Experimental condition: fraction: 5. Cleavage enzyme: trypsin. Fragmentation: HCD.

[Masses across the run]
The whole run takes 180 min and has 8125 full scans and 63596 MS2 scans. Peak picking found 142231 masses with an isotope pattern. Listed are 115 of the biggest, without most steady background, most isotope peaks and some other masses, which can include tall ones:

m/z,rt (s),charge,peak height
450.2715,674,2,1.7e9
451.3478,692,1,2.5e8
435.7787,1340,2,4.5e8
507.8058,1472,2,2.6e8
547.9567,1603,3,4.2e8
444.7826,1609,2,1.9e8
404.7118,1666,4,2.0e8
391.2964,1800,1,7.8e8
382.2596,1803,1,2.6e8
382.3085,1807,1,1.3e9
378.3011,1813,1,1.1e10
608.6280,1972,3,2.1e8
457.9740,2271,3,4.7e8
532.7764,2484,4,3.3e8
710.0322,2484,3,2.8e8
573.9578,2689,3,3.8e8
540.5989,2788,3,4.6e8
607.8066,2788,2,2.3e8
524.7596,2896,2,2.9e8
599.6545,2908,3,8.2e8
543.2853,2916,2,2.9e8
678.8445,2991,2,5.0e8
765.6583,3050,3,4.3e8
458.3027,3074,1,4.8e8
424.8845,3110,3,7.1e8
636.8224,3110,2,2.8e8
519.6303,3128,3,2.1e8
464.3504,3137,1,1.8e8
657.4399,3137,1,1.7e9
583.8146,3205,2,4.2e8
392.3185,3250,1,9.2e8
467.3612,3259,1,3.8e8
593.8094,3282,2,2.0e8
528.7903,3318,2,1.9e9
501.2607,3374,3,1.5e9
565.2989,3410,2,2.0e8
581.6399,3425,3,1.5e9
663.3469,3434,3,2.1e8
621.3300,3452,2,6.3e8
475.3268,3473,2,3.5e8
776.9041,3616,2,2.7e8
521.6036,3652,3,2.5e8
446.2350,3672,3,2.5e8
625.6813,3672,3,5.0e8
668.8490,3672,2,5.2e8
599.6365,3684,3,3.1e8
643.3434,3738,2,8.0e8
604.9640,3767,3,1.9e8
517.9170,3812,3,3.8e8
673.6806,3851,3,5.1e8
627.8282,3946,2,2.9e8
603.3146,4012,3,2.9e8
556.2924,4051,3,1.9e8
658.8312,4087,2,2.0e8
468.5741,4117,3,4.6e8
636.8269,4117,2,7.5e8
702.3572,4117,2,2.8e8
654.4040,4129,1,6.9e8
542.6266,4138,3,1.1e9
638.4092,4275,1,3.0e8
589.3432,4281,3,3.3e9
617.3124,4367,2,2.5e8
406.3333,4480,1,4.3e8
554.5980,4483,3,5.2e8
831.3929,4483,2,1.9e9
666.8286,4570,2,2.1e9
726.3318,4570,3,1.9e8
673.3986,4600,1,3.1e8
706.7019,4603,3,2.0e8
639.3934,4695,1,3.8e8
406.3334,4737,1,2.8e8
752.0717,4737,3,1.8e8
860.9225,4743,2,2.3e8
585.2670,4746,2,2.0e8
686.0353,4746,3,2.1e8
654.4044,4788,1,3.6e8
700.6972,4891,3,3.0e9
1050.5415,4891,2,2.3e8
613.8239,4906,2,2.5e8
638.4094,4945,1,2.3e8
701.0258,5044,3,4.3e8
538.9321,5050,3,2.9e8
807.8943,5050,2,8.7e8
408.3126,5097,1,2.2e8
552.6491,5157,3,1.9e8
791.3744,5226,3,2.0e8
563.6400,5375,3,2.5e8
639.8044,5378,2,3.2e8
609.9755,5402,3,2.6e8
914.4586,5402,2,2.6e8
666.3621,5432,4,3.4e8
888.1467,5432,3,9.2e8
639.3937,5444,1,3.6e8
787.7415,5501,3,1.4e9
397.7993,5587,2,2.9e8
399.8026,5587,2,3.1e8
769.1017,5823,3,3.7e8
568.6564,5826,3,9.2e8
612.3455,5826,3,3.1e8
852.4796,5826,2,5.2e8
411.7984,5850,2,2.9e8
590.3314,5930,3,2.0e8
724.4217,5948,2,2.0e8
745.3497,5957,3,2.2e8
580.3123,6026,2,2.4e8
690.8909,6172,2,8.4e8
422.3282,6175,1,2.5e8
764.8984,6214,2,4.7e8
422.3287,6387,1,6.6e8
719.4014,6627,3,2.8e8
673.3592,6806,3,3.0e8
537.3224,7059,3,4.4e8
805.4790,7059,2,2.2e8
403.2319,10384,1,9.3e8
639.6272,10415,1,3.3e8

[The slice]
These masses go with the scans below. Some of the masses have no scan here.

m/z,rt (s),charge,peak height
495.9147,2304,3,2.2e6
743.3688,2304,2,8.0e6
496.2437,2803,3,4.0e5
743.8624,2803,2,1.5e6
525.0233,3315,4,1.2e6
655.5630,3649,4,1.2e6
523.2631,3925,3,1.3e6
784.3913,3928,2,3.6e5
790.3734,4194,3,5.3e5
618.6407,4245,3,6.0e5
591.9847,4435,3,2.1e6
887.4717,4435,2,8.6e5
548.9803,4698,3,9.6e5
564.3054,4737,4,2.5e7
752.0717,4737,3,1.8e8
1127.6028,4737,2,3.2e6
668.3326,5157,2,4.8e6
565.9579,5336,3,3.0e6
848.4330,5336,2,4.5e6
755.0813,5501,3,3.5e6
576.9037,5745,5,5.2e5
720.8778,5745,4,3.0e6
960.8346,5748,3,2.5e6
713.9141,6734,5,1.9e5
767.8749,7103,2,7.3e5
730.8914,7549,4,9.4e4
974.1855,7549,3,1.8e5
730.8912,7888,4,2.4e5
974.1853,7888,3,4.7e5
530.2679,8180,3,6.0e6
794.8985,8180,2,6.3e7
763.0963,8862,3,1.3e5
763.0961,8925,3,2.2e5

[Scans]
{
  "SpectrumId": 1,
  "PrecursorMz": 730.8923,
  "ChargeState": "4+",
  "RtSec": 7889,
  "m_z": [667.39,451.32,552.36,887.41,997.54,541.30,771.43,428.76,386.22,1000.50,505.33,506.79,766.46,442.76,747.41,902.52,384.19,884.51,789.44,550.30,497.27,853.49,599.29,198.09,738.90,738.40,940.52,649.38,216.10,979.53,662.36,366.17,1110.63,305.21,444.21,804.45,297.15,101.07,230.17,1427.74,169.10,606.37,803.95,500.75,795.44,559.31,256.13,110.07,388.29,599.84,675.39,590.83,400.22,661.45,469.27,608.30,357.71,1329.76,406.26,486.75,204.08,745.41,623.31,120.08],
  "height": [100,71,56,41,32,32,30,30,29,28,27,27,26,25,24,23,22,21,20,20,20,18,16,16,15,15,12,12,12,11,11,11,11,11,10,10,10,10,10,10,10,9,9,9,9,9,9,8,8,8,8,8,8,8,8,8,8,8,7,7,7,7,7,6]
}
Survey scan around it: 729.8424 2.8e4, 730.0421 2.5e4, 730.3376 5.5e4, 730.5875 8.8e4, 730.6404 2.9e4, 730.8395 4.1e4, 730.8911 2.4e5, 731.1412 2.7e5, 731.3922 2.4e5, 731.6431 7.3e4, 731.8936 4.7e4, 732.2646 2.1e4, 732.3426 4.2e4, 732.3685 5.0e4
ID: (tmtpro)-TVTS(ph)GGIQSVLPASQLGSSVDTK(tmtpro)
Certainty: good
Lower-ranked matches: none
Fragment matches: 451.32 is y1, 552.36 is y2, 667.39 is y3, 766.46 is y4, 853.49 is y5, 940.52 is y6, 997.54 is y7, 1110.63 is y8, 747.41 is y12++, 803.95 is y13++, 406.26 is b1, 505.33 is b2, 606.37 is b3, 887.41 is b6, 1000.50 is b7, 1427.74 is b11, 649.38 is y3-H2O, 979.53 is y7-H2O, 738.40 is y12-H2O++, 795.44 is y13-NH3++, 675.39 is b4-H3PO4, 789.44 is b6-H3PO4, 902.52 is b7-H3PO4, 1329.76 is b11-H3PO4, 169.10 is internal PA, 198.09 is internal QS-H2O, 216.10 is internal QS, 256.13 is internal PAS, 384.19 is internal PASQ, 400.22 is internal ASQL, 497.27 is internal PASQL, 101.07 is imm. Q, 305.21 is whole tag, 738.90 is y12-H2O++ iso1, 804.45 is y13++ iso1

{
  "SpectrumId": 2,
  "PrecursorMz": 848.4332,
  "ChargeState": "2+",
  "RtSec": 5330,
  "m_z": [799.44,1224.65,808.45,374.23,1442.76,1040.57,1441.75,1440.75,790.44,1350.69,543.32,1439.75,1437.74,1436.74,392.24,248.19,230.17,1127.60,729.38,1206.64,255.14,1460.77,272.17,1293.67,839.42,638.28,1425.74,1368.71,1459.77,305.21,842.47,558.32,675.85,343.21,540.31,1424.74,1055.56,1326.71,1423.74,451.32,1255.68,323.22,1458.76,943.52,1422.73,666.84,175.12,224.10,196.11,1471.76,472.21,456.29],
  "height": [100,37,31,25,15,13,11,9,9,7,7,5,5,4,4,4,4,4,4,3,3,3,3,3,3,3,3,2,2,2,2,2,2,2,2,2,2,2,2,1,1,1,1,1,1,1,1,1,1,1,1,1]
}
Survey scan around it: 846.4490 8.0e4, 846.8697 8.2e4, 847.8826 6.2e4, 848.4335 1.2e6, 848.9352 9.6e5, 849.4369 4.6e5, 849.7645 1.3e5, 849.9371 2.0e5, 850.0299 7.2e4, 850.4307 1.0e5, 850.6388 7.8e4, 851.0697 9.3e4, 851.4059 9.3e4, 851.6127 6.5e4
ID: (tmtpro)-S(ph)PSPTLGESLAPR
Certainty: firm
Lower-ranked matches: none
Fragment matches: 175.12 is y1, 272.17 is y2, 343.21 is y3, 456.29 is y4, 543.32 is y5, 729.38 is y7, 842.47 is y8, 943.52 is y9, 1040.57 is y10, 1127.60 is y11, 1224.65 is y12, 472.21 is b1, 255.14 is y2-NH3, 1206.64 is y12-H2O, 558.32 is b3-H3PO4, 638.28 is b3-H2O, 1055.56 is b8-H3PO4, 1255.68 is b10-H3PO4, 1326.71 is b11-H3PO4, 799.44 is prec-H3PO4++, 839.42 is prec-H2O++, 305.21 is whole tag

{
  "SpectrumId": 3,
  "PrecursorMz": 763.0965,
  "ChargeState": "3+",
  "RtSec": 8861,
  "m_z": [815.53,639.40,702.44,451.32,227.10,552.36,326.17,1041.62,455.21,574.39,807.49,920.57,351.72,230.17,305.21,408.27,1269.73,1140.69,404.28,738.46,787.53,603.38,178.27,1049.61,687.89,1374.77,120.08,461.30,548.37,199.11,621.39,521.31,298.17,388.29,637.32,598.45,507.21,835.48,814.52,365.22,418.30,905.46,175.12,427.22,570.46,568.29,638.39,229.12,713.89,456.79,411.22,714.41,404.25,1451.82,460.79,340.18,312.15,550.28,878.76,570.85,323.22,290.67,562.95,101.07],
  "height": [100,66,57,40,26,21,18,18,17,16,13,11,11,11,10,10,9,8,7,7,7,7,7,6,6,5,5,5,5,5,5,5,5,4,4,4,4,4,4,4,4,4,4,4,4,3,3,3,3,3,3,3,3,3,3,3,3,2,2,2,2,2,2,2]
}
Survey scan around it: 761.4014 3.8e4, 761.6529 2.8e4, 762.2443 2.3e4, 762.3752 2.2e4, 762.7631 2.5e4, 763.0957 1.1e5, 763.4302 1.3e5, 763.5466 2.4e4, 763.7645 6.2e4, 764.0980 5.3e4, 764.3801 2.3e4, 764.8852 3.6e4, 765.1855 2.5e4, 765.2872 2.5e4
ID: (tmtpro)-VGIQLPEVELS(ph)VSTK(tmtpro)
Certainty: firm
Lower-ranked matches: none
Fragment matches: 451.32 is y1, 552.36 is y2, 639.40 is y3, 738.46 is y4, 905.46 is y5, 404.28 is b1, 461.30 is b2, 574.39 is b3, 702.44 is b4, 815.53 is b5, 1041.62 is b7, 1140.69 is b8, 1269.73 is b9, 621.39 is y3-H2O, 807.49 is y5-H3PO4, 404.25 is y5-H3PO4++, 920.57 is y6-H3PO4, 460.79 is y6-H3PO4++, 1049.61 is y7-H3PO4, 1374.77 is y10-H3PO4, 687.89 is y10-H3PO4++, 1451.82 is b11-H3PO4, 787.53 is a5, 199.11 is internal PE-CO, 227.10 is internal PE, 229.12 is internal EV, 326.17 is internal PEV, 340.18 is internal LPE, 455.21 is internal PEVE, 568.29 is internal PEVEL, 101.07 is imm. Q, 305.21 is whole tag

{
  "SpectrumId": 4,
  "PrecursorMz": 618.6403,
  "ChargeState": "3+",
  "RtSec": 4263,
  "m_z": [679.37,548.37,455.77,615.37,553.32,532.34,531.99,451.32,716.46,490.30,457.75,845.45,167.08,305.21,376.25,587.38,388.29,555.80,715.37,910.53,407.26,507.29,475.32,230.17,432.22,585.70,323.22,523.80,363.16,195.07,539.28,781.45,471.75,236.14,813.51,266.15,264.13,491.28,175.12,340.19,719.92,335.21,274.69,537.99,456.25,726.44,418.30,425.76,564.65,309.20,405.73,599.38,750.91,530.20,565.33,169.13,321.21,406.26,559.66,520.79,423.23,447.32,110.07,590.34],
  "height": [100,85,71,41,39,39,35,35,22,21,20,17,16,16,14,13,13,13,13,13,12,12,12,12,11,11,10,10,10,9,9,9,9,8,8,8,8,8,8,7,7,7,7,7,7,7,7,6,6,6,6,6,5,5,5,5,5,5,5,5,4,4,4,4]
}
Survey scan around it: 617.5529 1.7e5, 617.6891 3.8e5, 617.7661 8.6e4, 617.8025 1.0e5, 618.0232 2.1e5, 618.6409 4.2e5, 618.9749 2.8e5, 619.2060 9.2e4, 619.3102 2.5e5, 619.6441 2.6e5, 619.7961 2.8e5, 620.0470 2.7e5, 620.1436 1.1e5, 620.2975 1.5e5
ID: (tmtpro)-AVGM(ox)PS(ph)PVS(ph)PK(tmtpro)
Certainty: firm
Lower-ranked matches: none
Fragment matches: 451.32 is y1, 548.37 is y2, 274.69 is y2++, 715.37 is y3, 456.25 is y5++, 376.25 is b1, 475.32 is b2, 532.34 is b3, 679.37 is b4, 309.20 is y3-H3PO4++, 716.46 is y4-H3PO4, 813.51 is y5-H3PO4, 407.26 is y5-H3PO4++, 539.28 is y7-H3PO4++, 615.37 is b4-CH4SO, 845.45 is b6-H3PO4, 447.32 is a2, 305.21 is whole tag

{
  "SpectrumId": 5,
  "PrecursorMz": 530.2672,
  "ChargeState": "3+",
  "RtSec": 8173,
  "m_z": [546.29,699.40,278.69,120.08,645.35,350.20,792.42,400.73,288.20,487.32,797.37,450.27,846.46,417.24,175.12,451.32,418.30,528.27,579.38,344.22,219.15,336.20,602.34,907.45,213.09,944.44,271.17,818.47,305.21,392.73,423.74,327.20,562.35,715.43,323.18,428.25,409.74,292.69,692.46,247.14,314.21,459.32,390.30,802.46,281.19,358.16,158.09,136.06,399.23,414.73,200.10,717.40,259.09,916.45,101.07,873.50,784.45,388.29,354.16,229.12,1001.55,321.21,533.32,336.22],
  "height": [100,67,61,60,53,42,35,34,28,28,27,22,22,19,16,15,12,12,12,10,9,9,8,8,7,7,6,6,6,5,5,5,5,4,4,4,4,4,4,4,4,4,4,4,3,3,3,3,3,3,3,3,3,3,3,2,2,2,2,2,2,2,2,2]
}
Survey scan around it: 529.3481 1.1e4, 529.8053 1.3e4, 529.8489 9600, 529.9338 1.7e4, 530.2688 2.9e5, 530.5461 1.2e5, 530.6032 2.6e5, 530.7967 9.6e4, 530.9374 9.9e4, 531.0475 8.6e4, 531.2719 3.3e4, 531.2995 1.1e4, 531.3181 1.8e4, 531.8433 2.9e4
ID: (tmtpro)-LS(ph)PDFVEELR
Certainty: firm
Lower-ranked matches: none
Fragment matches: 175.12 is y1, 288.20 is y2, 417.24 is y3, 546.29 is y4, 645.35 is y5, 323.18 is y5++, 792.42 is y6, 907.45 is y7, 418.30 is b1, 797.37 is b4, 944.44 is b5, 158.09 is y1-NH3, 271.17 is y2-NH3, 399.23 is y3-H2O, 528.27 is y4-H2O, 487.32 is b2-H3PO4, 699.40 is b4-H3PO4, 846.46 is b5-H3PO4, 390.30 is a1, 916.45 is a5, 213.09 is internal PD, 219.15 is internal FV-CO, 229.12 is internal VE, 247.14 is internal FV, 259.09 is internal EE, 358.16 is internal VEE, 120.08 is imm. F, 305.21 is whole tag

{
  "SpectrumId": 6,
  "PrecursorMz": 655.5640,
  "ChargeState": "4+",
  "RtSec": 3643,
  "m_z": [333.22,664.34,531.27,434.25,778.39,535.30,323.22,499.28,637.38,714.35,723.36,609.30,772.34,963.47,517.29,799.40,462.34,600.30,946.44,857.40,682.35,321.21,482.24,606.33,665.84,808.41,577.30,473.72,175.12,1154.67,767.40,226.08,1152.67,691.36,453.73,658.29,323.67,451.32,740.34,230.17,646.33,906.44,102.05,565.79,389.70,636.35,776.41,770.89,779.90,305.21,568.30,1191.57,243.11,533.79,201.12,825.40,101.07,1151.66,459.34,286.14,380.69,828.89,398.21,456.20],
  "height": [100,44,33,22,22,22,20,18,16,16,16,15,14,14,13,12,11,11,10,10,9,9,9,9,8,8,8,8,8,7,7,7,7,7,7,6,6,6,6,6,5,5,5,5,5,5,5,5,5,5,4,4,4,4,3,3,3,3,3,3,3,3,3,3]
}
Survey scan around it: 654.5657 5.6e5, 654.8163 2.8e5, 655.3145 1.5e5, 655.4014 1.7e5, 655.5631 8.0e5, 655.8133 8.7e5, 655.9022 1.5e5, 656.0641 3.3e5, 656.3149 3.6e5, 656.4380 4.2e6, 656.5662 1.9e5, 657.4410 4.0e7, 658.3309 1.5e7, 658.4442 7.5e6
ID: no reliable match

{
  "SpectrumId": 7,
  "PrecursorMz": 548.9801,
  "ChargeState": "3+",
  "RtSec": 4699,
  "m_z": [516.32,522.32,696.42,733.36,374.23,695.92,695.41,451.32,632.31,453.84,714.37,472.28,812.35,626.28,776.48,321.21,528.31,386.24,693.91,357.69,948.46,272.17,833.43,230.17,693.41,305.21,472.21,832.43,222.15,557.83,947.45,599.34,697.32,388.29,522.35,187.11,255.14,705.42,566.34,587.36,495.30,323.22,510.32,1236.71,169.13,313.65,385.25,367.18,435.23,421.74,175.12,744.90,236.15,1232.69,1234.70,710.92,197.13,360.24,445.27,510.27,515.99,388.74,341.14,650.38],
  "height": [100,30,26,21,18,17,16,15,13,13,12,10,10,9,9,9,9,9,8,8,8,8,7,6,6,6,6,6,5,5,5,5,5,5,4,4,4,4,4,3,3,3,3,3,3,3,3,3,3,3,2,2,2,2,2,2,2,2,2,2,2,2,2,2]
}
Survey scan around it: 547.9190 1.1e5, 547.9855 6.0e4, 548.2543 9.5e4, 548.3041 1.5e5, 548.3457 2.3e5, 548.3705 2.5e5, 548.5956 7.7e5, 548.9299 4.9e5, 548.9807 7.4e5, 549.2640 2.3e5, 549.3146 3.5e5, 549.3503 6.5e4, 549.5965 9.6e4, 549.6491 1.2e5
ID: (tmtpro)-S(ph)ALGRPLDK(tmtpro)
Certainty: fair
Lower-ranked matches: none
Fragment matches: 451.32 is y1, 566.34 is y2, 776.48 is y4, 388.74 is y4++, 495.30 is y6++, 587.36 is y8++, 472.21 is b1, 435.23 is b5++, 445.27 is b2-H3PO4, 386.24 is b5-H3PO4++, 516.32 is prec-H3PO4+++, 305.21 is whole tag

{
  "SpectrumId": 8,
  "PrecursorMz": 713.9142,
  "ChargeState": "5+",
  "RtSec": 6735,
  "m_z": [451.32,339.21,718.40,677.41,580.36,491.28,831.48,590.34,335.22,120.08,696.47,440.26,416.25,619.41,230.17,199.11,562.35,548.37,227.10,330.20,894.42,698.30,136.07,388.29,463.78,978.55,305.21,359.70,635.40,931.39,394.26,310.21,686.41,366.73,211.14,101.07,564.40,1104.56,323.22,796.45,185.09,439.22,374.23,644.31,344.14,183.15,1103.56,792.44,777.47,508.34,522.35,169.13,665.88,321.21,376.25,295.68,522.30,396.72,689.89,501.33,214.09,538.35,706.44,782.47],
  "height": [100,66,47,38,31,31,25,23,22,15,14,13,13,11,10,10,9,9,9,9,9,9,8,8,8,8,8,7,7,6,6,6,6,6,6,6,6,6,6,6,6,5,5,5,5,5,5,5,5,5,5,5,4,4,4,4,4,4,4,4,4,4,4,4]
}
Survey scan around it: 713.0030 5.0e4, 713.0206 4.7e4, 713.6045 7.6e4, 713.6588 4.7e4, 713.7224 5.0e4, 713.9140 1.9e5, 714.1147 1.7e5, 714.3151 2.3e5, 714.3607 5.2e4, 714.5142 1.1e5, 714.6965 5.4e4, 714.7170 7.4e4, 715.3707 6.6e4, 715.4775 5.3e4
ID: (tmtpro)-ADVQLFM(ox)ADDAYS(ph)HHS(ph)GVDYADPEK(tmtpro)
Certainty: speculative
Lower-ranked matches: (tmtpro)-ADVQLFM(ox)ADDAYSHHS(ph)GVDY(ph)ADPEK(tmtpro), speculative; (tmtpro)-ADVQLFM(ox)ADDAYS(ph)HHSGVDY(ph)ADPEK(tmtpro), speculative; (tmtpro)-ADVQLFM(ox)ADDAY(ph)S(ph)HHSGVDYADPEK(tmtpro), speculative
Fragment matches for the first candidate: 451.32 is y1, 580.36 is y2, 677.41 is y3, 339.21 is y3++, 792.44 is y4, 396.72 is y4++, 376.25 is b1, 491.28 is b2, 590.34 is b3, 718.40 is b4, 831.48 is b5, 978.55 is b6, 330.20 is y3-H2O++, 562.35 is a3, 199.11 is internal PE-CO, 227.10 is internal PE, 101.07 is imm. Q, 120.08 is imm. F, 136.07 is imm. Y, 305.21 is whole tag

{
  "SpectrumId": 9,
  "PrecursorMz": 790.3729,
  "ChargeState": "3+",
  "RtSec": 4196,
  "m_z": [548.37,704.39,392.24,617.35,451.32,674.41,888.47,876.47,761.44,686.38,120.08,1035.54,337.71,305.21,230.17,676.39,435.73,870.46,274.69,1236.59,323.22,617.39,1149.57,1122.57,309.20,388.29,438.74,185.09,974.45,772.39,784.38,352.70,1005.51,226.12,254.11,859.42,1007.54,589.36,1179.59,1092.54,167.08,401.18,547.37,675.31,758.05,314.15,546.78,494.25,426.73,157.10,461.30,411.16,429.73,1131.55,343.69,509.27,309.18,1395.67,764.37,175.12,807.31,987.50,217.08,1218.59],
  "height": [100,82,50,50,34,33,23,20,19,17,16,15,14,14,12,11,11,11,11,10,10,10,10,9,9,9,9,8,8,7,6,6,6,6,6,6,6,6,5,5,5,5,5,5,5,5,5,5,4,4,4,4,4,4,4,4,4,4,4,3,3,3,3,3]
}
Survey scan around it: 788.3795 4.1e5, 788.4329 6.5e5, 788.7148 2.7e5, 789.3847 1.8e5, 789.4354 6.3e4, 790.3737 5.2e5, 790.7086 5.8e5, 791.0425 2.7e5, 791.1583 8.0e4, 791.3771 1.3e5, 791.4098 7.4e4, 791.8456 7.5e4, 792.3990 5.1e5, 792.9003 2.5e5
ID: (tmtpro)-SPQSPSFSGSEDSGS(ph)PK(tmtpro)
Certainty: firm
Lower-ranked matches: none
Fragment matches: 451.32 is y1, 548.37 is y2, 274.69 is y2++, 772.39 is y4, 859.42 is y5, 974.45 is y6, 392.24 is b1, 617.35 is b3, 704.39 is b4, 888.47 is b6, 1035.54 is b7, 1122.57 is b8, 1179.59 is b9, 1395.67 is b11, 617.39 is y3-H3PO4, 309.20 is y3-H3PO4++, 674.41 is y4-H3PO4, 337.71 is y4-H3PO4++, 761.44 is y5-H3PO4, 876.47 is y6-H3PO4, 438.74 is y6-H3PO4++, 1005.51 is y7-H3PO4, 1092.54 is y8-H3PO4, 546.78 is y8-H3PO4++, 1149.57 is y9-H3PO4, 1236.59 is y10-H3PO4, 686.38 is b4-H2O, 870.46 is b6-H2O, 461.30 is a2, 589.36 is a3, 676.39 is a4, 1007.54 is a7, 157.10 is internal SP-CO, 167.08 is internal SP-H2O, 185.09 is internal SP, 217.08 is internal SE, 226.12 is internal PQ, 120.08 is imm. F, 305.21 is whole tag

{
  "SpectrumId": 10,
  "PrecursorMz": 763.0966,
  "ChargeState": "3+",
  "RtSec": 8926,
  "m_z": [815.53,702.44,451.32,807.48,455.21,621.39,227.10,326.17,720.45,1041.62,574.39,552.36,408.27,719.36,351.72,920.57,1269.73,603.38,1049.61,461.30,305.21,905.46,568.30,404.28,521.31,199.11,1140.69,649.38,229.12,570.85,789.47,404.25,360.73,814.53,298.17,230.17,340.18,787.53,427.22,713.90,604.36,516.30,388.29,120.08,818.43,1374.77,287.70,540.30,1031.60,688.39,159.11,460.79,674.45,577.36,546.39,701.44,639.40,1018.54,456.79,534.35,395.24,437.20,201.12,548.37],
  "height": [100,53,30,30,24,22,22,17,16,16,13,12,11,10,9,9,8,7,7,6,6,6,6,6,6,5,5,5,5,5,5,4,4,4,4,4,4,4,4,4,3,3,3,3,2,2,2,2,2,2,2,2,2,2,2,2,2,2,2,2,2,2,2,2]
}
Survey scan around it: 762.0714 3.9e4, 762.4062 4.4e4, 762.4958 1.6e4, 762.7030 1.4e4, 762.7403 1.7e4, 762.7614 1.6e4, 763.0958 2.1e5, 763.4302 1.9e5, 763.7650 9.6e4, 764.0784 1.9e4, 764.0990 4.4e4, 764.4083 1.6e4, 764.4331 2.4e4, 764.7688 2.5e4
Same precursor as scan 3. A modification may sit on another residue here, which would move the fragments between the two sites. Recurring here: scan 3's b4, b5, b7, b8, b9, y1, y2 and y5.
ID: (tmtpro)-VGIQLPEVELSVS(ph)TK(tmtpro)
Certainty: good
Lower-ranked matches: none
Fragment matches: 451.32 is y1, 552.36 is y2, 719.36 is y3, 818.43 is y4, 905.46 is y5, 1018.54 is y6, 404.28 is b1, 461.30 is b2, 574.39 is b3, 702.44 is b4, 815.53 is b5, 1041.62 is b7, 1140.69 is b8, 1269.73 is b9, 534.35 is y2-H2O, 621.39 is y3-H3PO4, 720.45 is y4-H3PO4, 360.73 is y4-H3PO4++, 807.48 is y5-H3PO4, 404.25 is y5-H3PO4++, 920.57 is y6-H3PO4, 460.79 is y6-H3PO4++, 1049.61 is y7-H3PO4, 1374.77 is y10-H3PO4, 546.39 is a3, 674.45 is a4, 787.53 is a5, 199.11 is internal PE-CO, 201.12 is internal LS, 227.10 is internal PE, 229.12 is internal EV, 326.17 is internal PEV, 340.18 is internal LPE, 455.21 is internal PEVE, 568.30 is internal PEVEL, 305.21 is whole tag

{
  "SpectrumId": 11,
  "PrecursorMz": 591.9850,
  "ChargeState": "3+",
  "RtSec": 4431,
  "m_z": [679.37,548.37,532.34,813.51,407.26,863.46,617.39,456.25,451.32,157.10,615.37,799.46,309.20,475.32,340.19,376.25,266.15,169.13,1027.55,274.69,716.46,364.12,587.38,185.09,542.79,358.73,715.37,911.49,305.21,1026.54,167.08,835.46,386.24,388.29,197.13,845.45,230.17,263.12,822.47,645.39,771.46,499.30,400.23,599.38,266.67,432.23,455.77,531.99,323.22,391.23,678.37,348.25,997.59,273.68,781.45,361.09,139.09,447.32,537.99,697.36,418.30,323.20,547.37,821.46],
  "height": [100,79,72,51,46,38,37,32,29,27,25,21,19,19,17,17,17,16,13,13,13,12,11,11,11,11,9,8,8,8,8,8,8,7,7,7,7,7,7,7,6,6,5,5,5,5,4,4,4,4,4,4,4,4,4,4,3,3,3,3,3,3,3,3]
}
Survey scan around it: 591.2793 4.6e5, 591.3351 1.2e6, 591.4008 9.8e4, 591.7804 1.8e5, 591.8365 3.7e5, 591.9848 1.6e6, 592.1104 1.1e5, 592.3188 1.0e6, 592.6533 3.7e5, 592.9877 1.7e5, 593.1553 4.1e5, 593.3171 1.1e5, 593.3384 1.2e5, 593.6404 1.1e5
Compared with scan 4, this peptide measures about 79.97 Da lighter. Shared peaks include that scan's b2, b3, b4, y1, y2, y2++, y3 and y5++.
ID: (tmtpro)-AVGM(ox)PSPVS(ph)PK(tmtpro)
Certainty: firm
Lower-ranked matches: none
Fragment matches: 451.32 is y1, 548.37 is y2, 274.69 is y2++, 715.37 is y3, 911.49 is y5, 456.25 is y5++, 376.25 is b1, 475.32 is b2, 532.34 is b3, 679.37 is b4, 863.46 is b6, 617.39 is y3-H3PO4, 697.36 is y3-H2O, 309.20 is y3-H3PO4++, 716.46 is y4-H3PO4, 358.73 is y4-H3PO4++, 813.51 is y5-H3PO4, 407.26 is y5-H3PO4++, 997.59 is y7-H3PO4, 499.30 is y7-H3PO4++, 615.37 is b4-CH4SO, 799.46 is b6-CH4SO, 845.45 is b6-H2O, 348.25 is a1, 447.32 is a2, 835.46 is a6, 157.10 is internal VG, 167.08 is internal PS-H2O, 169.13 is internal PV-CO, 185.09 is internal PS, 197.13 is internal PV, 364.12 is internal PVS(ph), 305.21 is whole tag

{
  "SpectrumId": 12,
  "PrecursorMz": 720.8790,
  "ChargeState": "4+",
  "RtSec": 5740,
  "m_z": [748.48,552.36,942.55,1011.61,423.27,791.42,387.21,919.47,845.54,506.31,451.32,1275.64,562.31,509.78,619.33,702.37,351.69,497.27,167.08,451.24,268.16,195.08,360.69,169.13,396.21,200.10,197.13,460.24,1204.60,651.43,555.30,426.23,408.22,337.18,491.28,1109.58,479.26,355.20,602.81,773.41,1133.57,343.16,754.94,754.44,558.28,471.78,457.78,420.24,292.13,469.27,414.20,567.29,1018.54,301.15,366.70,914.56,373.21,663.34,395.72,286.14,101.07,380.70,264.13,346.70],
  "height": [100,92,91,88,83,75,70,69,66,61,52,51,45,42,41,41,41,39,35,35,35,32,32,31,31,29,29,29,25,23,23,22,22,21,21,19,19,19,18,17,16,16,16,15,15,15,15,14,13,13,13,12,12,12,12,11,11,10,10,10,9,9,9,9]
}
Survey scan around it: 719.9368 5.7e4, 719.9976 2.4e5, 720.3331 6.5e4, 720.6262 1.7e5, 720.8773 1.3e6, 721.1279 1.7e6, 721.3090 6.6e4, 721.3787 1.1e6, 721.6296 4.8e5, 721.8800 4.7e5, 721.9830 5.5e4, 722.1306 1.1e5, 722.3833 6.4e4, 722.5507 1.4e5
ID: (tmtpro)-DAAGTAQVDAAPVASAAPS(ph)PPVTK(tmtpro)
Certainty: firm
Lower-ranked matches: none
Fragment matches: 451.32 is y1, 552.36 is y2, 651.43 is y3, 748.48 is y4, 845.54 is y5, 423.27 is y5++, 1109.58 is y7, 555.30 is y7++, 420.24 is b1, 491.28 is b2, 562.31 is b3, 619.33 is b4, 791.42 is b6, 919.47 is b7, 1018.54 is b8, 1133.57 is b9, 1204.60 is b10, 1275.64 is b11, 914.56 is y6-H3PO4, 457.78 is y6-H3PO4++, 1011.61 is y7-H3PO4, 506.31 is y7-H3PO4++, 754.44 is y13-H3PO4++, 702.37 is b5-H2O, 773.41 is b6-H2O, 169.13 is internal PV-CO, 197.13 is internal PV, 200.10 is internal AQ, 268.16 is internal APV, 286.14 is internal VDA, 301.15 is internal TAQ, 343.16 is internal QVD, 355.20 is internal PVAS, 414.20 is internal AQVD, 426.23 is internal PVASA, 497.27 is internal PVASAA, 101.07 is imm. Q, 754.94 is y13-H3PO4++ iso1

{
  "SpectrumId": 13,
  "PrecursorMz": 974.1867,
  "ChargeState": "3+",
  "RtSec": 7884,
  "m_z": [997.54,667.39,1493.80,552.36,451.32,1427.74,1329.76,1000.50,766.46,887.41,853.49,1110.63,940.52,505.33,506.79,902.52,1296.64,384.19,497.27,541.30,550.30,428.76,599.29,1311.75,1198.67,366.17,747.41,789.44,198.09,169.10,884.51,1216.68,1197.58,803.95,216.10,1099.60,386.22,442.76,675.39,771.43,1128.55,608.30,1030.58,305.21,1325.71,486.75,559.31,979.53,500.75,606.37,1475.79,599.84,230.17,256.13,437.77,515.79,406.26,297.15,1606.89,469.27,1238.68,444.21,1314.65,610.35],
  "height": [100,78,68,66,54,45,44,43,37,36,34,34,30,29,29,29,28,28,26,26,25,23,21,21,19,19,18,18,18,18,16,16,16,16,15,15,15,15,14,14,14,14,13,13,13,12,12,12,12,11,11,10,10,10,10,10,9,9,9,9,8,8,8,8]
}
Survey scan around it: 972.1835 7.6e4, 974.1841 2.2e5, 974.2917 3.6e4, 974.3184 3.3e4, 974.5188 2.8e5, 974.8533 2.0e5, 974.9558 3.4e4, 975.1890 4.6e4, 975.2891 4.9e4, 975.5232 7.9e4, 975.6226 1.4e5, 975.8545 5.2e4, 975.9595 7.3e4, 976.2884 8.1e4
The same neutral mass as scan 1, at another charge and at about the same time. Recurring here: that scan's y3, y4, y5, y6, y7, y8, y12++ and y13++.
ID: (tmtpro)-TVTS(ph)GGIQSVLPASQLGSSVDTK(tmtpro)
Certainty: firm
Lower-ranked matches: none
Fragment matches: 451.32 is y1, 552.36 is y2, 667.39 is y3, 766.46 is y4, 853.49 is y5, 940.52 is y6, 997.54 is y7, 1110.63 is y8, 1238.68 is y9, 1325.71 is y10, 1493.80 is y12, 747.41 is y12++, 1606.89 is y13, 803.95 is y13++, 406.26 is b1, 505.33 is b2, 606.37 is b3, 887.41 is b6, 1000.50 is b7, 1128.55 is b8, 1314.65 is b10, 1427.74 is b11, 979.53 is y7-H2O, 1475.79 is y12-H2O, 675.39 is b4-H3PO4, 789.44 is b6-H3PO4, 902.52 is b7-H3PO4, 1030.58 is b8-H3PO4, 1197.58 is b9-H2O, 1216.68 is b10-H3PO4, 1296.64 is b10-H2O, 1329.76 is b11-H3PO4, 169.10 is internal PA, 198.09 is internal QS-H2O, 216.10 is internal QS, 256.13 is internal PAS, 384.19 is internal PASQ, 497.27 is internal PASQL, 305.21 is whole tag

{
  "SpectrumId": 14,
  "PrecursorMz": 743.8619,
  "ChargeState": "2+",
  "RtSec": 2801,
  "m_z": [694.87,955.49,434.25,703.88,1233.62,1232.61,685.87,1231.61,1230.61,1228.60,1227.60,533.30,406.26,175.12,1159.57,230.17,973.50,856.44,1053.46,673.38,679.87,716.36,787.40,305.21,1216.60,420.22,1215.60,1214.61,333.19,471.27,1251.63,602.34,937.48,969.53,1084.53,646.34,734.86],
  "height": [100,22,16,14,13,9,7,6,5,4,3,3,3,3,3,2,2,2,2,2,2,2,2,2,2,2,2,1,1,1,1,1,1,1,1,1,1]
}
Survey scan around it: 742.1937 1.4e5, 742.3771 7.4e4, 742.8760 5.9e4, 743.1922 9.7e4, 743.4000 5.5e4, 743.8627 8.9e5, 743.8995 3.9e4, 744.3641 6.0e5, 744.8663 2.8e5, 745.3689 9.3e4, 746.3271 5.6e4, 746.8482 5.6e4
ID: (tmtpro)-EPAAGGS(ph)LSGTR
Certainty: good
Lower-ranked matches: none
Fragment matches: 175.12 is y1, 333.19 is y3, 420.22 is y4, 533.30 is y5, 1053.46 is y11, 434.25 is b1, 602.34 is b3, 673.38 is b4, 716.36 is y8-H3PO4, 787.40 is y9-H3PO4, 955.49 is y11-H3PO4, 856.44 is b7-H3PO4, 969.53 is b8-H3PO4, 406.26 is a1, 694.87 is prec-H3PO4++, 734.86 is prec-H2O++, 305.21 is whole tag

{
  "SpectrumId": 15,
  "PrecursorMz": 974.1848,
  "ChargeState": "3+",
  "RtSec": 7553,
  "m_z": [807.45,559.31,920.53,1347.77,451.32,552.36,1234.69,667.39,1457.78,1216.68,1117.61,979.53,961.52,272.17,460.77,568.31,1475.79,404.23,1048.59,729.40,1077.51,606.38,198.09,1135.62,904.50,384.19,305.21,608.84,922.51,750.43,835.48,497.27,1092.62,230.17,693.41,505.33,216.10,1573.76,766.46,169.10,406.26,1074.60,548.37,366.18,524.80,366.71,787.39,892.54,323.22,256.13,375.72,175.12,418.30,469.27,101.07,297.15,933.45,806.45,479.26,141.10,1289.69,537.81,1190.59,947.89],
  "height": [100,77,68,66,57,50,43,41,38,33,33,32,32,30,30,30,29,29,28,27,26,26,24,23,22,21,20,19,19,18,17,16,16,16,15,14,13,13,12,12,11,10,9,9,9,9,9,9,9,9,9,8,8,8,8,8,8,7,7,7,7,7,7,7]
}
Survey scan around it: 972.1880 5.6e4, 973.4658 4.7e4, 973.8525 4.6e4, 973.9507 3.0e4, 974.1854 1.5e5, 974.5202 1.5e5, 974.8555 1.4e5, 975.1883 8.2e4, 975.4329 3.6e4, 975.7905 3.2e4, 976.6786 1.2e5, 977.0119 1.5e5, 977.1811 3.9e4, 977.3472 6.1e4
Same precursor as scan 13, but 6 min earlier. A modification may sit on another residue here, which would move the fragments between the two sites. Shared peaks include that scan's b1, b2, b3, y1, y2, y3 and y4.
ID: (tmtpro)-TVTSGGIQSVLPASQLGSS(ph)VDTK(tmtpro)
Certainty: firm
Lower-ranked matches: none
Fragment matches: 451.32 is y1, 552.36 is y2, 667.39 is y3, 766.46 is y4, 933.45 is y5, 1077.51 is y7, 1190.59 is y8, 1573.76 is y12, 787.39 is y12++, 406.26 is b1, 505.33 is b2, 606.38 is b3, 693.41 is b4, 750.43 is b5, 807.45 is b6, 920.53 is b7, 1048.59 is b8, 1135.62 is b9, 1234.69 is b10, 1347.77 is b11, 835.48 is y5-H3PO4, 922.51 is y6-H3PO4, 979.53 is y7-H3PO4, 1092.62 is y8-H3PO4, 1475.79 is y12-H3PO4, 1117.61 is b9-H2O, 1216.68 is b10-H2O, 892.54 is a7, 141.10 is internal PA-CO, 169.10 is internal PA, 198.09 is internal QS-H2O, 216.10 is internal QS, 256.13 is internal PAS, 384.19 is internal PASQ, 497.27 is internal PASQL, 101.07 is imm. Q, 305.21 is whole tag

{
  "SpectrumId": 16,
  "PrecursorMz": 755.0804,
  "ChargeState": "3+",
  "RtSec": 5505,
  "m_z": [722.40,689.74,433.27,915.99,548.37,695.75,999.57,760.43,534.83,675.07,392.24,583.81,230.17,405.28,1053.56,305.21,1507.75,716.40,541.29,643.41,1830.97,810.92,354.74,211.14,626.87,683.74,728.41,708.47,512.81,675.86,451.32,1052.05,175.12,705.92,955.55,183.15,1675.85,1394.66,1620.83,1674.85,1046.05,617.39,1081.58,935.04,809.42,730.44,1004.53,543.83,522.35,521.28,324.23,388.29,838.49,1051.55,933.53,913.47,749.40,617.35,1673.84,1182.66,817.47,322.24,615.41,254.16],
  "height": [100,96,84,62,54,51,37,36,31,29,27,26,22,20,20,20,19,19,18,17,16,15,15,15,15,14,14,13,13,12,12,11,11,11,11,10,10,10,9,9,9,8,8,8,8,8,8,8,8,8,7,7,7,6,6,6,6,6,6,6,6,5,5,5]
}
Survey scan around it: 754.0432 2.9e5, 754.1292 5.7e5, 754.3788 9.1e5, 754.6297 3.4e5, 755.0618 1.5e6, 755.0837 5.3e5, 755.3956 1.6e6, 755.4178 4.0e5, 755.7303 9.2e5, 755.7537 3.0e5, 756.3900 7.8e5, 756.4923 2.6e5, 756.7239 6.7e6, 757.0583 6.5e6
ID: (tmtpro)-QPLLLS(-h2o)EDEEDTK(tmtpro)R
Certainty: fair
Lower-ranked matches: (tmtpro)-QPLLLSE(-h2o)DEEDTK(tmtpro)R, speculative; (tmtpro)-QPLLLSED(-h2o)EEDTK(tmtpro)R, speculative
Fragment matches for the first candidate: 175.12 is y1, 708.47 is y3, 354.74 is y3++, 1081.58 is y6, 541.29 is y6++, 1394.66 is y9, 1507.75 is y10, 1620.83 is y11, 810.92 is y11++, 1830.97 is y13, 915.99 is y13++, 433.27 is b1, 643.41 is b3, 1182.66 is b8, 405.28 is a1, 615.41 is a3, 749.40 is prec-NH3+++, 324.23 is internal PLL, 305.21 is whole tag

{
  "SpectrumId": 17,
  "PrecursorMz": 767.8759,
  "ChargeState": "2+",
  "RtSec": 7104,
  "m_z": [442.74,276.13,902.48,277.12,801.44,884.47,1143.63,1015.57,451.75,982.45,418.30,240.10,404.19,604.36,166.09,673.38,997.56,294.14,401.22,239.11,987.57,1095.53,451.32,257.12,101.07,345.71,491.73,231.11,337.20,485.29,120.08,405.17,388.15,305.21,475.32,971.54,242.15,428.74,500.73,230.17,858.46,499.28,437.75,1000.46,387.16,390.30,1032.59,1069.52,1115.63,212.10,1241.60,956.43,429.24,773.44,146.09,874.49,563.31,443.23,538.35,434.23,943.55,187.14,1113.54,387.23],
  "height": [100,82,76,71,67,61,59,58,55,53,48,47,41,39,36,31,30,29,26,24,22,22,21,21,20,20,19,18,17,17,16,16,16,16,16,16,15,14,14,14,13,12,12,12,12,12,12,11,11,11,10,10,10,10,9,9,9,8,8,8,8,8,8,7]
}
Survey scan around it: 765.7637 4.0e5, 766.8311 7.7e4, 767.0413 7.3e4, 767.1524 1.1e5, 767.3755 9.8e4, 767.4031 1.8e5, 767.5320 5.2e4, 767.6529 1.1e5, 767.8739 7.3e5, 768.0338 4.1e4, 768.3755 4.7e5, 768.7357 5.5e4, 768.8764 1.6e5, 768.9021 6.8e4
ID: (tmtpro)-LGES(ph)QTLQQF
Certainty: firm
Lower-ranked matches: none
Fragment matches: 166.09 is y1, 294.14 is y2, 418.30 is b1, 475.32 is b2, 604.36 is b3, 1000.46 is b6, 1113.54 is b7, 1241.60 is b8, 276.13 is y2-H2O, 277.12 is y2-NH3, 404.19 is y3-H2O, 405.17 is y3-NH3, 673.38 is b4-H3PO4, 801.44 is b5-H3PO4, 902.48 is b6-H3PO4, 982.45 is b6-H2O, 1015.57 is b7-H3PO4, 1095.53 is b7-H2O, 1143.63 is b8-H3PO4, 390.30 is a1, 242.15 is internal LQ, 257.12 is internal QQ, 101.07 is imm. Q, 120.08 is imm. F, 305.21 is whole tag

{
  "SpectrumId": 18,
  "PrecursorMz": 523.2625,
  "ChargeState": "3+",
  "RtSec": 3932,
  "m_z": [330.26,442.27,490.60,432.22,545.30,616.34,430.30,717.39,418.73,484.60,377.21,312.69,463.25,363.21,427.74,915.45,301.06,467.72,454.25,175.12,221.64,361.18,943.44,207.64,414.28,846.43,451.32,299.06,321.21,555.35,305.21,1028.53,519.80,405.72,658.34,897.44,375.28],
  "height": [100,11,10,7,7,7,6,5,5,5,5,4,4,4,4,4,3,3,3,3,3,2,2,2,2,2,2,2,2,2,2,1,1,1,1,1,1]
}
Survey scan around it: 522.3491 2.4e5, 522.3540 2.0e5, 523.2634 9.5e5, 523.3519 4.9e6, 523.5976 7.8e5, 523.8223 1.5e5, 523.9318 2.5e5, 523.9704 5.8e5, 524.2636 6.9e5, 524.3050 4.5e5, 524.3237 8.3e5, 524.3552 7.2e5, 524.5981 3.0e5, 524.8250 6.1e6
ID: (tmtpro)-HLS(ph)ETALAGER
Certainty: firm
Lower-ranked matches: none
Fragment matches: 175.12 is y1, 361.18 is y3, 432.22 is y4, 545.30 is y5, 616.34 is y6, 717.39 is y7, 846.43 is y8, 442.27 is b1, 221.64 is b1++, 555.35 is b2, 915.45 is y9-H3PO4, 1028.53 is y10-H3PO4, 312.69 is b3-H3PO4++, 377.21 is b4-H3PO4++, 427.74 is b5-H3PO4++, 467.72 is b5-H2O++, 463.25 is b6-H3PO4++, 519.80 is b7-H3PO4++, 414.28 is a1, 490.60 is prec-H3PO4+++, 305.21 is whole tag

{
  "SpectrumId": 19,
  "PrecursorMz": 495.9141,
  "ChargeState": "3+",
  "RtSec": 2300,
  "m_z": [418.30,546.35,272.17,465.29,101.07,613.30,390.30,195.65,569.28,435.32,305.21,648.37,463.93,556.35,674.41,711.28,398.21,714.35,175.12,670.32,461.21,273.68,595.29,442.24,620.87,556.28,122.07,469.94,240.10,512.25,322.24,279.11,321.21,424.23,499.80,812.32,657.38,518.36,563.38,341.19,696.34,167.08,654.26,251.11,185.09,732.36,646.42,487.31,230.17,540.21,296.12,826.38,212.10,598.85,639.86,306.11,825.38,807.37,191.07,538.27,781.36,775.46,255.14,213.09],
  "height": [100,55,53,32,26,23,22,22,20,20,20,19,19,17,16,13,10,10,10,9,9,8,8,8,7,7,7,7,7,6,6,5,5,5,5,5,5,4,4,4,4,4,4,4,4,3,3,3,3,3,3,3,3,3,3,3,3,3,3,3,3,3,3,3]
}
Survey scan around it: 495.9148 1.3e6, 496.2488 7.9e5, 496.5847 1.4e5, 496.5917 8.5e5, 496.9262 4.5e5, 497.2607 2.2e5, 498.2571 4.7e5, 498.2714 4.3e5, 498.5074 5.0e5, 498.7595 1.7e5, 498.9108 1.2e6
ID: (tmtpro)-IQQTGNTS(ph)PR
Certainty: firm
Lower-ranked matches: none
Fragment matches: 175.12 is y1, 272.17 is y2, 540.21 is y4, 654.26 is y5, 711.28 is y6, 812.32 is y7, 418.30 is b1, 546.35 is b2, 674.41 is b3, 775.46 is b4, 255.14 is y2-NH3, 341.19 is y3-H3PO4, 442.24 is y4-H3PO4, 556.28 is y5-H3PO4, 613.30 is y6-H3PO4, 714.35 is y7-H3PO4, 390.30 is a1, 518.36 is a2, 646.42 is a3, 101.07 is imm. Q, 305.21 is whole tag

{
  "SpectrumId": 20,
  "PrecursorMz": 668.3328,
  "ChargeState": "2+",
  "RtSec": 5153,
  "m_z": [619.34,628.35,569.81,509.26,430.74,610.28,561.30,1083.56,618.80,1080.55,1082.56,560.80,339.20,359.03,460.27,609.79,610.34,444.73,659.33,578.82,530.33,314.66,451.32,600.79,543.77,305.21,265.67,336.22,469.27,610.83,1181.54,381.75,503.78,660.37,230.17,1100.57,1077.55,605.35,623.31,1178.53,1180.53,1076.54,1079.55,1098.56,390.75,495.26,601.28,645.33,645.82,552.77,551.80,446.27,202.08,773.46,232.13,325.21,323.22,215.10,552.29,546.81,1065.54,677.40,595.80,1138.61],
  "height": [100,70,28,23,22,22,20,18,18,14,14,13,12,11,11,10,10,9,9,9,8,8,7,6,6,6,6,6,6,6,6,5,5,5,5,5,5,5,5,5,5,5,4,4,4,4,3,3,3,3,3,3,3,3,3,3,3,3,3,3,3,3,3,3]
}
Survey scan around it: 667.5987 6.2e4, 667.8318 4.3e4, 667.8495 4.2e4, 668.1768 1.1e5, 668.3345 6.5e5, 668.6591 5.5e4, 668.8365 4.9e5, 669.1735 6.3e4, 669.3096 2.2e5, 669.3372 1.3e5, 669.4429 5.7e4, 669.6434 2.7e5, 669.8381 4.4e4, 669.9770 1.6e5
ID: (tmtpro)-RS(ph)FIESNV
Certainty: firm
Lower-ranked matches: none
Fragment matches: 232.13 is y2, 444.73 is b4++, 509.26 is b5++, 552.77 is b6++, 609.79 is b7++, 215.10 is y2-NH3, 530.33 is b2-H3PO4, 677.40 is b3-H3PO4, 460.27 is b5-H3PO4++, 503.78 is b6-H3PO4++, 543.77 is b6-H2O++, 560.80 is b7-H3PO4++, 600.79 is b7-H2O++, 601.28 is b7-NH3++, 619.34 is prec-H3PO4++, 659.33 is prec-H2O++, 305.21 is whole tag

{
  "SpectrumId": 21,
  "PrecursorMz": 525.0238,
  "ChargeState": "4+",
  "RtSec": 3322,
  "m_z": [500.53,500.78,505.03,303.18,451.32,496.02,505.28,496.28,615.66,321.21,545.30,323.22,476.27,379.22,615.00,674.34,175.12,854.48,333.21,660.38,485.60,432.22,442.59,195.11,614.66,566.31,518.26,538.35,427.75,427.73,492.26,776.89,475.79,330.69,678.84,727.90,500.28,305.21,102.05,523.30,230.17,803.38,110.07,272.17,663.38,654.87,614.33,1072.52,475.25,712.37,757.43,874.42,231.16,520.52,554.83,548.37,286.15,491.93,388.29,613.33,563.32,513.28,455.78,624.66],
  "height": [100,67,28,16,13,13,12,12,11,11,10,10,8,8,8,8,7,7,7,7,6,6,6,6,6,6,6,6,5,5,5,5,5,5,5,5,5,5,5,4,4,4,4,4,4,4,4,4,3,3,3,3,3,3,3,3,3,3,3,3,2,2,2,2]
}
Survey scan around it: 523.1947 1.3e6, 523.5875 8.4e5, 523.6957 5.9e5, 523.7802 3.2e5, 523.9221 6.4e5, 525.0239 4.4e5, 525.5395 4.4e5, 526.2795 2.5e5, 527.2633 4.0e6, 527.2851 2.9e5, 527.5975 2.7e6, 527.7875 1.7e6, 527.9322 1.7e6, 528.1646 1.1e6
ID: (tmtpro)-RLS(ph)QRPTAEELEQR
Certainty: good
Lower-ranked matches: none
Fragment matches: 175.12 is y1, 303.18 is y2, 432.22 is y3, 545.30 is y4, 674.34 is y5, 803.38 is y6, 874.42 is y7, 1072.52 is y9, 678.84 is y11++, 231.16 is b1++, 513.28 is b5++, 712.37 is b9++, 475.25 is b9+++, 776.89 is b10++, 518.26 is b10+++, 286.15 is y2-NH3, 663.38 is b9-H3PO4++, 727.90 is b10-H3PO4++, 500.53 is prec-H3PO4++++, 520.52 is prec-H2O++++, 102.05 is imm. E, 305.21 is whole tag, 500.78 is prec-H3PO4++++ iso1

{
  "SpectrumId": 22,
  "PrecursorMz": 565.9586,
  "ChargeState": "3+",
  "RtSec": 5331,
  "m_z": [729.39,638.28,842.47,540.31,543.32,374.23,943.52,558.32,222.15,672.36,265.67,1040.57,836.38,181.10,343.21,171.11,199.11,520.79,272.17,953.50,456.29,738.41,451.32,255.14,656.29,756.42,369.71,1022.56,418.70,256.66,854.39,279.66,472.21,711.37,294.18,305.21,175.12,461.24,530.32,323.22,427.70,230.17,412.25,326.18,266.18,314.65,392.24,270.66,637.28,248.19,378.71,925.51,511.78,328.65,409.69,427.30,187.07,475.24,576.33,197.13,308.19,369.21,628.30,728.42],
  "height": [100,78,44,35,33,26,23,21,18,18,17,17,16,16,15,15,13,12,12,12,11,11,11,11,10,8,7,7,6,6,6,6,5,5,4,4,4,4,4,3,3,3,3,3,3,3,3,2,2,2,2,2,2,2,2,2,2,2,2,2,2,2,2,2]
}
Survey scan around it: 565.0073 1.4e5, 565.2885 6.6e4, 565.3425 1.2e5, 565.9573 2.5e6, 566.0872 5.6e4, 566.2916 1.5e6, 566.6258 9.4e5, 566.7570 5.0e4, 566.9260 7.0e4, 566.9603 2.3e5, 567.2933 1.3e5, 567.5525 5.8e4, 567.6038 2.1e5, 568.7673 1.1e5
The same neutral mass as scan 2, at another charge and at about the same time. The peaks in common include that scan's y2, y3, y4, y5, y7, y8, y9 and y10.
ID: (tmtpro)-S(ph)PSPTLGESLAPR
Certainty: firm
Lower-ranked matches: none
Fragment matches: 175.12 is y1, 272.17 is y2, 343.21 is y3, 456.29 is y4, 543.32 is y5, 672.36 is y6, 729.39 is y7, 842.47 is y8, 943.52 is y9, 1040.57 is y10, 520.79 is y10++, 472.21 is b1, 656.29 is b3, 854.39 is b5, 255.14 is y2-NH3, 326.18 is y3-NH3, 711.37 is y7-H2O, 925.51 is y9-H2O, 1022.56 is y10-H2O, 511.78 is y10-H2O++, 558.32 is b3-H3PO4, 638.28 is b3-H2O, 756.42 is b5-H3PO4, 836.38 is b5-H2O, 628.30 is a3, 171.11 is internal LG, 181.10 is internal PT-H2O, 187.07 is internal GE, 199.11 is internal PT, 369.21 is internal PTLG, 305.21 is whole tag

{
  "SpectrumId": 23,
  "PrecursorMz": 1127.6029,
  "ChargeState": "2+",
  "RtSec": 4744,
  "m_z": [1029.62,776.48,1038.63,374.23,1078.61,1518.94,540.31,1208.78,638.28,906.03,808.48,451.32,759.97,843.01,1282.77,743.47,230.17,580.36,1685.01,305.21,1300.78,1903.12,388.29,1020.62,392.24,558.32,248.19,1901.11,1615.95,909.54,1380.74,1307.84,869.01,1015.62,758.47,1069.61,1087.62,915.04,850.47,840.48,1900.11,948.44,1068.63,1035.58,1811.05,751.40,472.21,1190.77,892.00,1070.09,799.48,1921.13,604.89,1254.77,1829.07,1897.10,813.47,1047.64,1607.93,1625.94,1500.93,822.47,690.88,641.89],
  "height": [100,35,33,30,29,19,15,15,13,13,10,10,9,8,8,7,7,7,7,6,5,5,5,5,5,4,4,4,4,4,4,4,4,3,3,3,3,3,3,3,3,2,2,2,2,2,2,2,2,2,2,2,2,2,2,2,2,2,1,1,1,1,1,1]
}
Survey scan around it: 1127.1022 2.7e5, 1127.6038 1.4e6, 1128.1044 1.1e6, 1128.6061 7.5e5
ID: (tmtpro)-S(ph)PS(ph)PNVK(tmtpro)PVEK(tmtpro)
Certainty: firm
Lower-ranked matches: none
Fragment matches: 451.32 is y1, 580.36 is y2, 776.48 is y4, 1208.78 is y5, 604.89 is y5++, 1307.84 is y6, 1518.94 is y8, 759.97 is y8++, 892.00 is y10++, 472.21 is b1, 758.47 is y4-H2O, 1190.77 is y5-H2O, 1500.93 is y8-H2O, 1685.01 is y10-H3PO4, 843.01 is y10-H3PO4++, 638.28 is b3-H3PO4, 948.44 is b6-H3PO4, 1380.74 is b7-H3PO4, 690.88 is b7-H3PO4++, 1078.61 is prec-H3PO4++, 743.47 is internal PNVK(tmtpro), 305.21 is whole tag

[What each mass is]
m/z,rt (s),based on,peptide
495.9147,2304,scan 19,(tmtpro)-IQQTGNTS(ph)PR
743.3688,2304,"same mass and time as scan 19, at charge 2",(tmtpro)-IQQTGNTS(ph)PR
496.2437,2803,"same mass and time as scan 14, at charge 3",(tmtpro)-EPAAGGS(ph)LSGTR
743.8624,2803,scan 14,(tmtpro)-EPAAGGS(ph)LSGTR
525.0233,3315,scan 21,(tmtpro)-RLS(ph)QRPTAEELEQR
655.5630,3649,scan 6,unknown
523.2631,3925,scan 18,(tmtpro)-HLS(ph)ETALAGER
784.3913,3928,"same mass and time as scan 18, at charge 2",(tmtpro)-HLS(ph)ETALAGER
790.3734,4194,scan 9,(tmtpro)-SPQSPSFSGSEDSGS(ph)PK(tmtpro)
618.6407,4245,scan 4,(tmtpro)-AVGM(ox)PS(ph)PVS(ph)PK(tmtpro)
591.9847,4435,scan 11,(tmtpro)-AVGM(ox)PSPVS(ph)PK(tmtpro)
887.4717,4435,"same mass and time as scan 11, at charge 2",(tmtpro)-AVGM(ox)PSPVS(ph)PK(tmtpro)
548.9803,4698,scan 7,(tmtpro)-S(ph)ALGRPLDK(tmtpro) (uncertain)
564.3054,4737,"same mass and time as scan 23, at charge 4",(tmtpro)-S(ph)PS(ph)PNVK(tmtpro)PVEK(tmtpro)
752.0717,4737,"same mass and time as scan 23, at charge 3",(tmtpro)-S(ph)PS(ph)PNVK(tmtpro)PVEK(tmtpro)
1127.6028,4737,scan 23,(tmtpro)-S(ph)PS(ph)PNVK(tmtpro)PVEK(tmtpro)
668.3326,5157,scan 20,(tmtpro)-RS(ph)FIESNV
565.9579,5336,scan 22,(tmtpro)-S(ph)PSPTLGESLAPR
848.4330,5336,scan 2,(tmtpro)-S(ph)PSPTLGESLAPR
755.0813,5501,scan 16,(tmtpro)-QPLLLS(-h2o)EDEEDTK(tmtpro)R (site uncertain)
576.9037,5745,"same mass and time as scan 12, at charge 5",(tmtpro)-DAAGTAQVDAAPVASAAPS(ph)PPVTK(tmtpro)
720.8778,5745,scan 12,(tmtpro)-DAAGTAQVDAAPVASAAPS(ph)PPVTK(tmtpro)
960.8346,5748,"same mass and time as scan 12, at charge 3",(tmtpro)-DAAGTAQVDAAPVASAAPS(ph)PPVTK(tmtpro)
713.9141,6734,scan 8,(tmtpro)-ADVQLFM(ox)ADDAYS(ph)HHS(ph)GVDYADPEK(tmtpro) (only a guess)
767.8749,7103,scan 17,(tmtpro)-LGES(ph)QTLQQF
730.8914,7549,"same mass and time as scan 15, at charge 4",(tmtpro)-TVTSGGIQSVLPASQLGSS(ph)VDTK(tmtpro)
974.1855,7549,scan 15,(tmtpro)-TVTSGGIQSVLPASQLGSS(ph)VDTK(tmtpro)
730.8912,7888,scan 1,(tmtpro)-TVTS(ph)GGIQSVLPASQLGSSVDTK(tmtpro)
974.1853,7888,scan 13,(tmtpro)-TVTS(ph)GGIQSVLPASQLGSSVDTK(tmtpro)
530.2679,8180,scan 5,(tmtpro)-LS(ph)PDFVEELR
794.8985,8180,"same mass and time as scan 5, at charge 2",(tmtpro)-LS(ph)PDFVEELR
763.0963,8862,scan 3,(tmtpro)-VGIQLPEVELS(ph)VSTK(tmtpro)
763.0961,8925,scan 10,(tmtpro)-VGIQLPEVELSVS(ph)TK(tmtpro)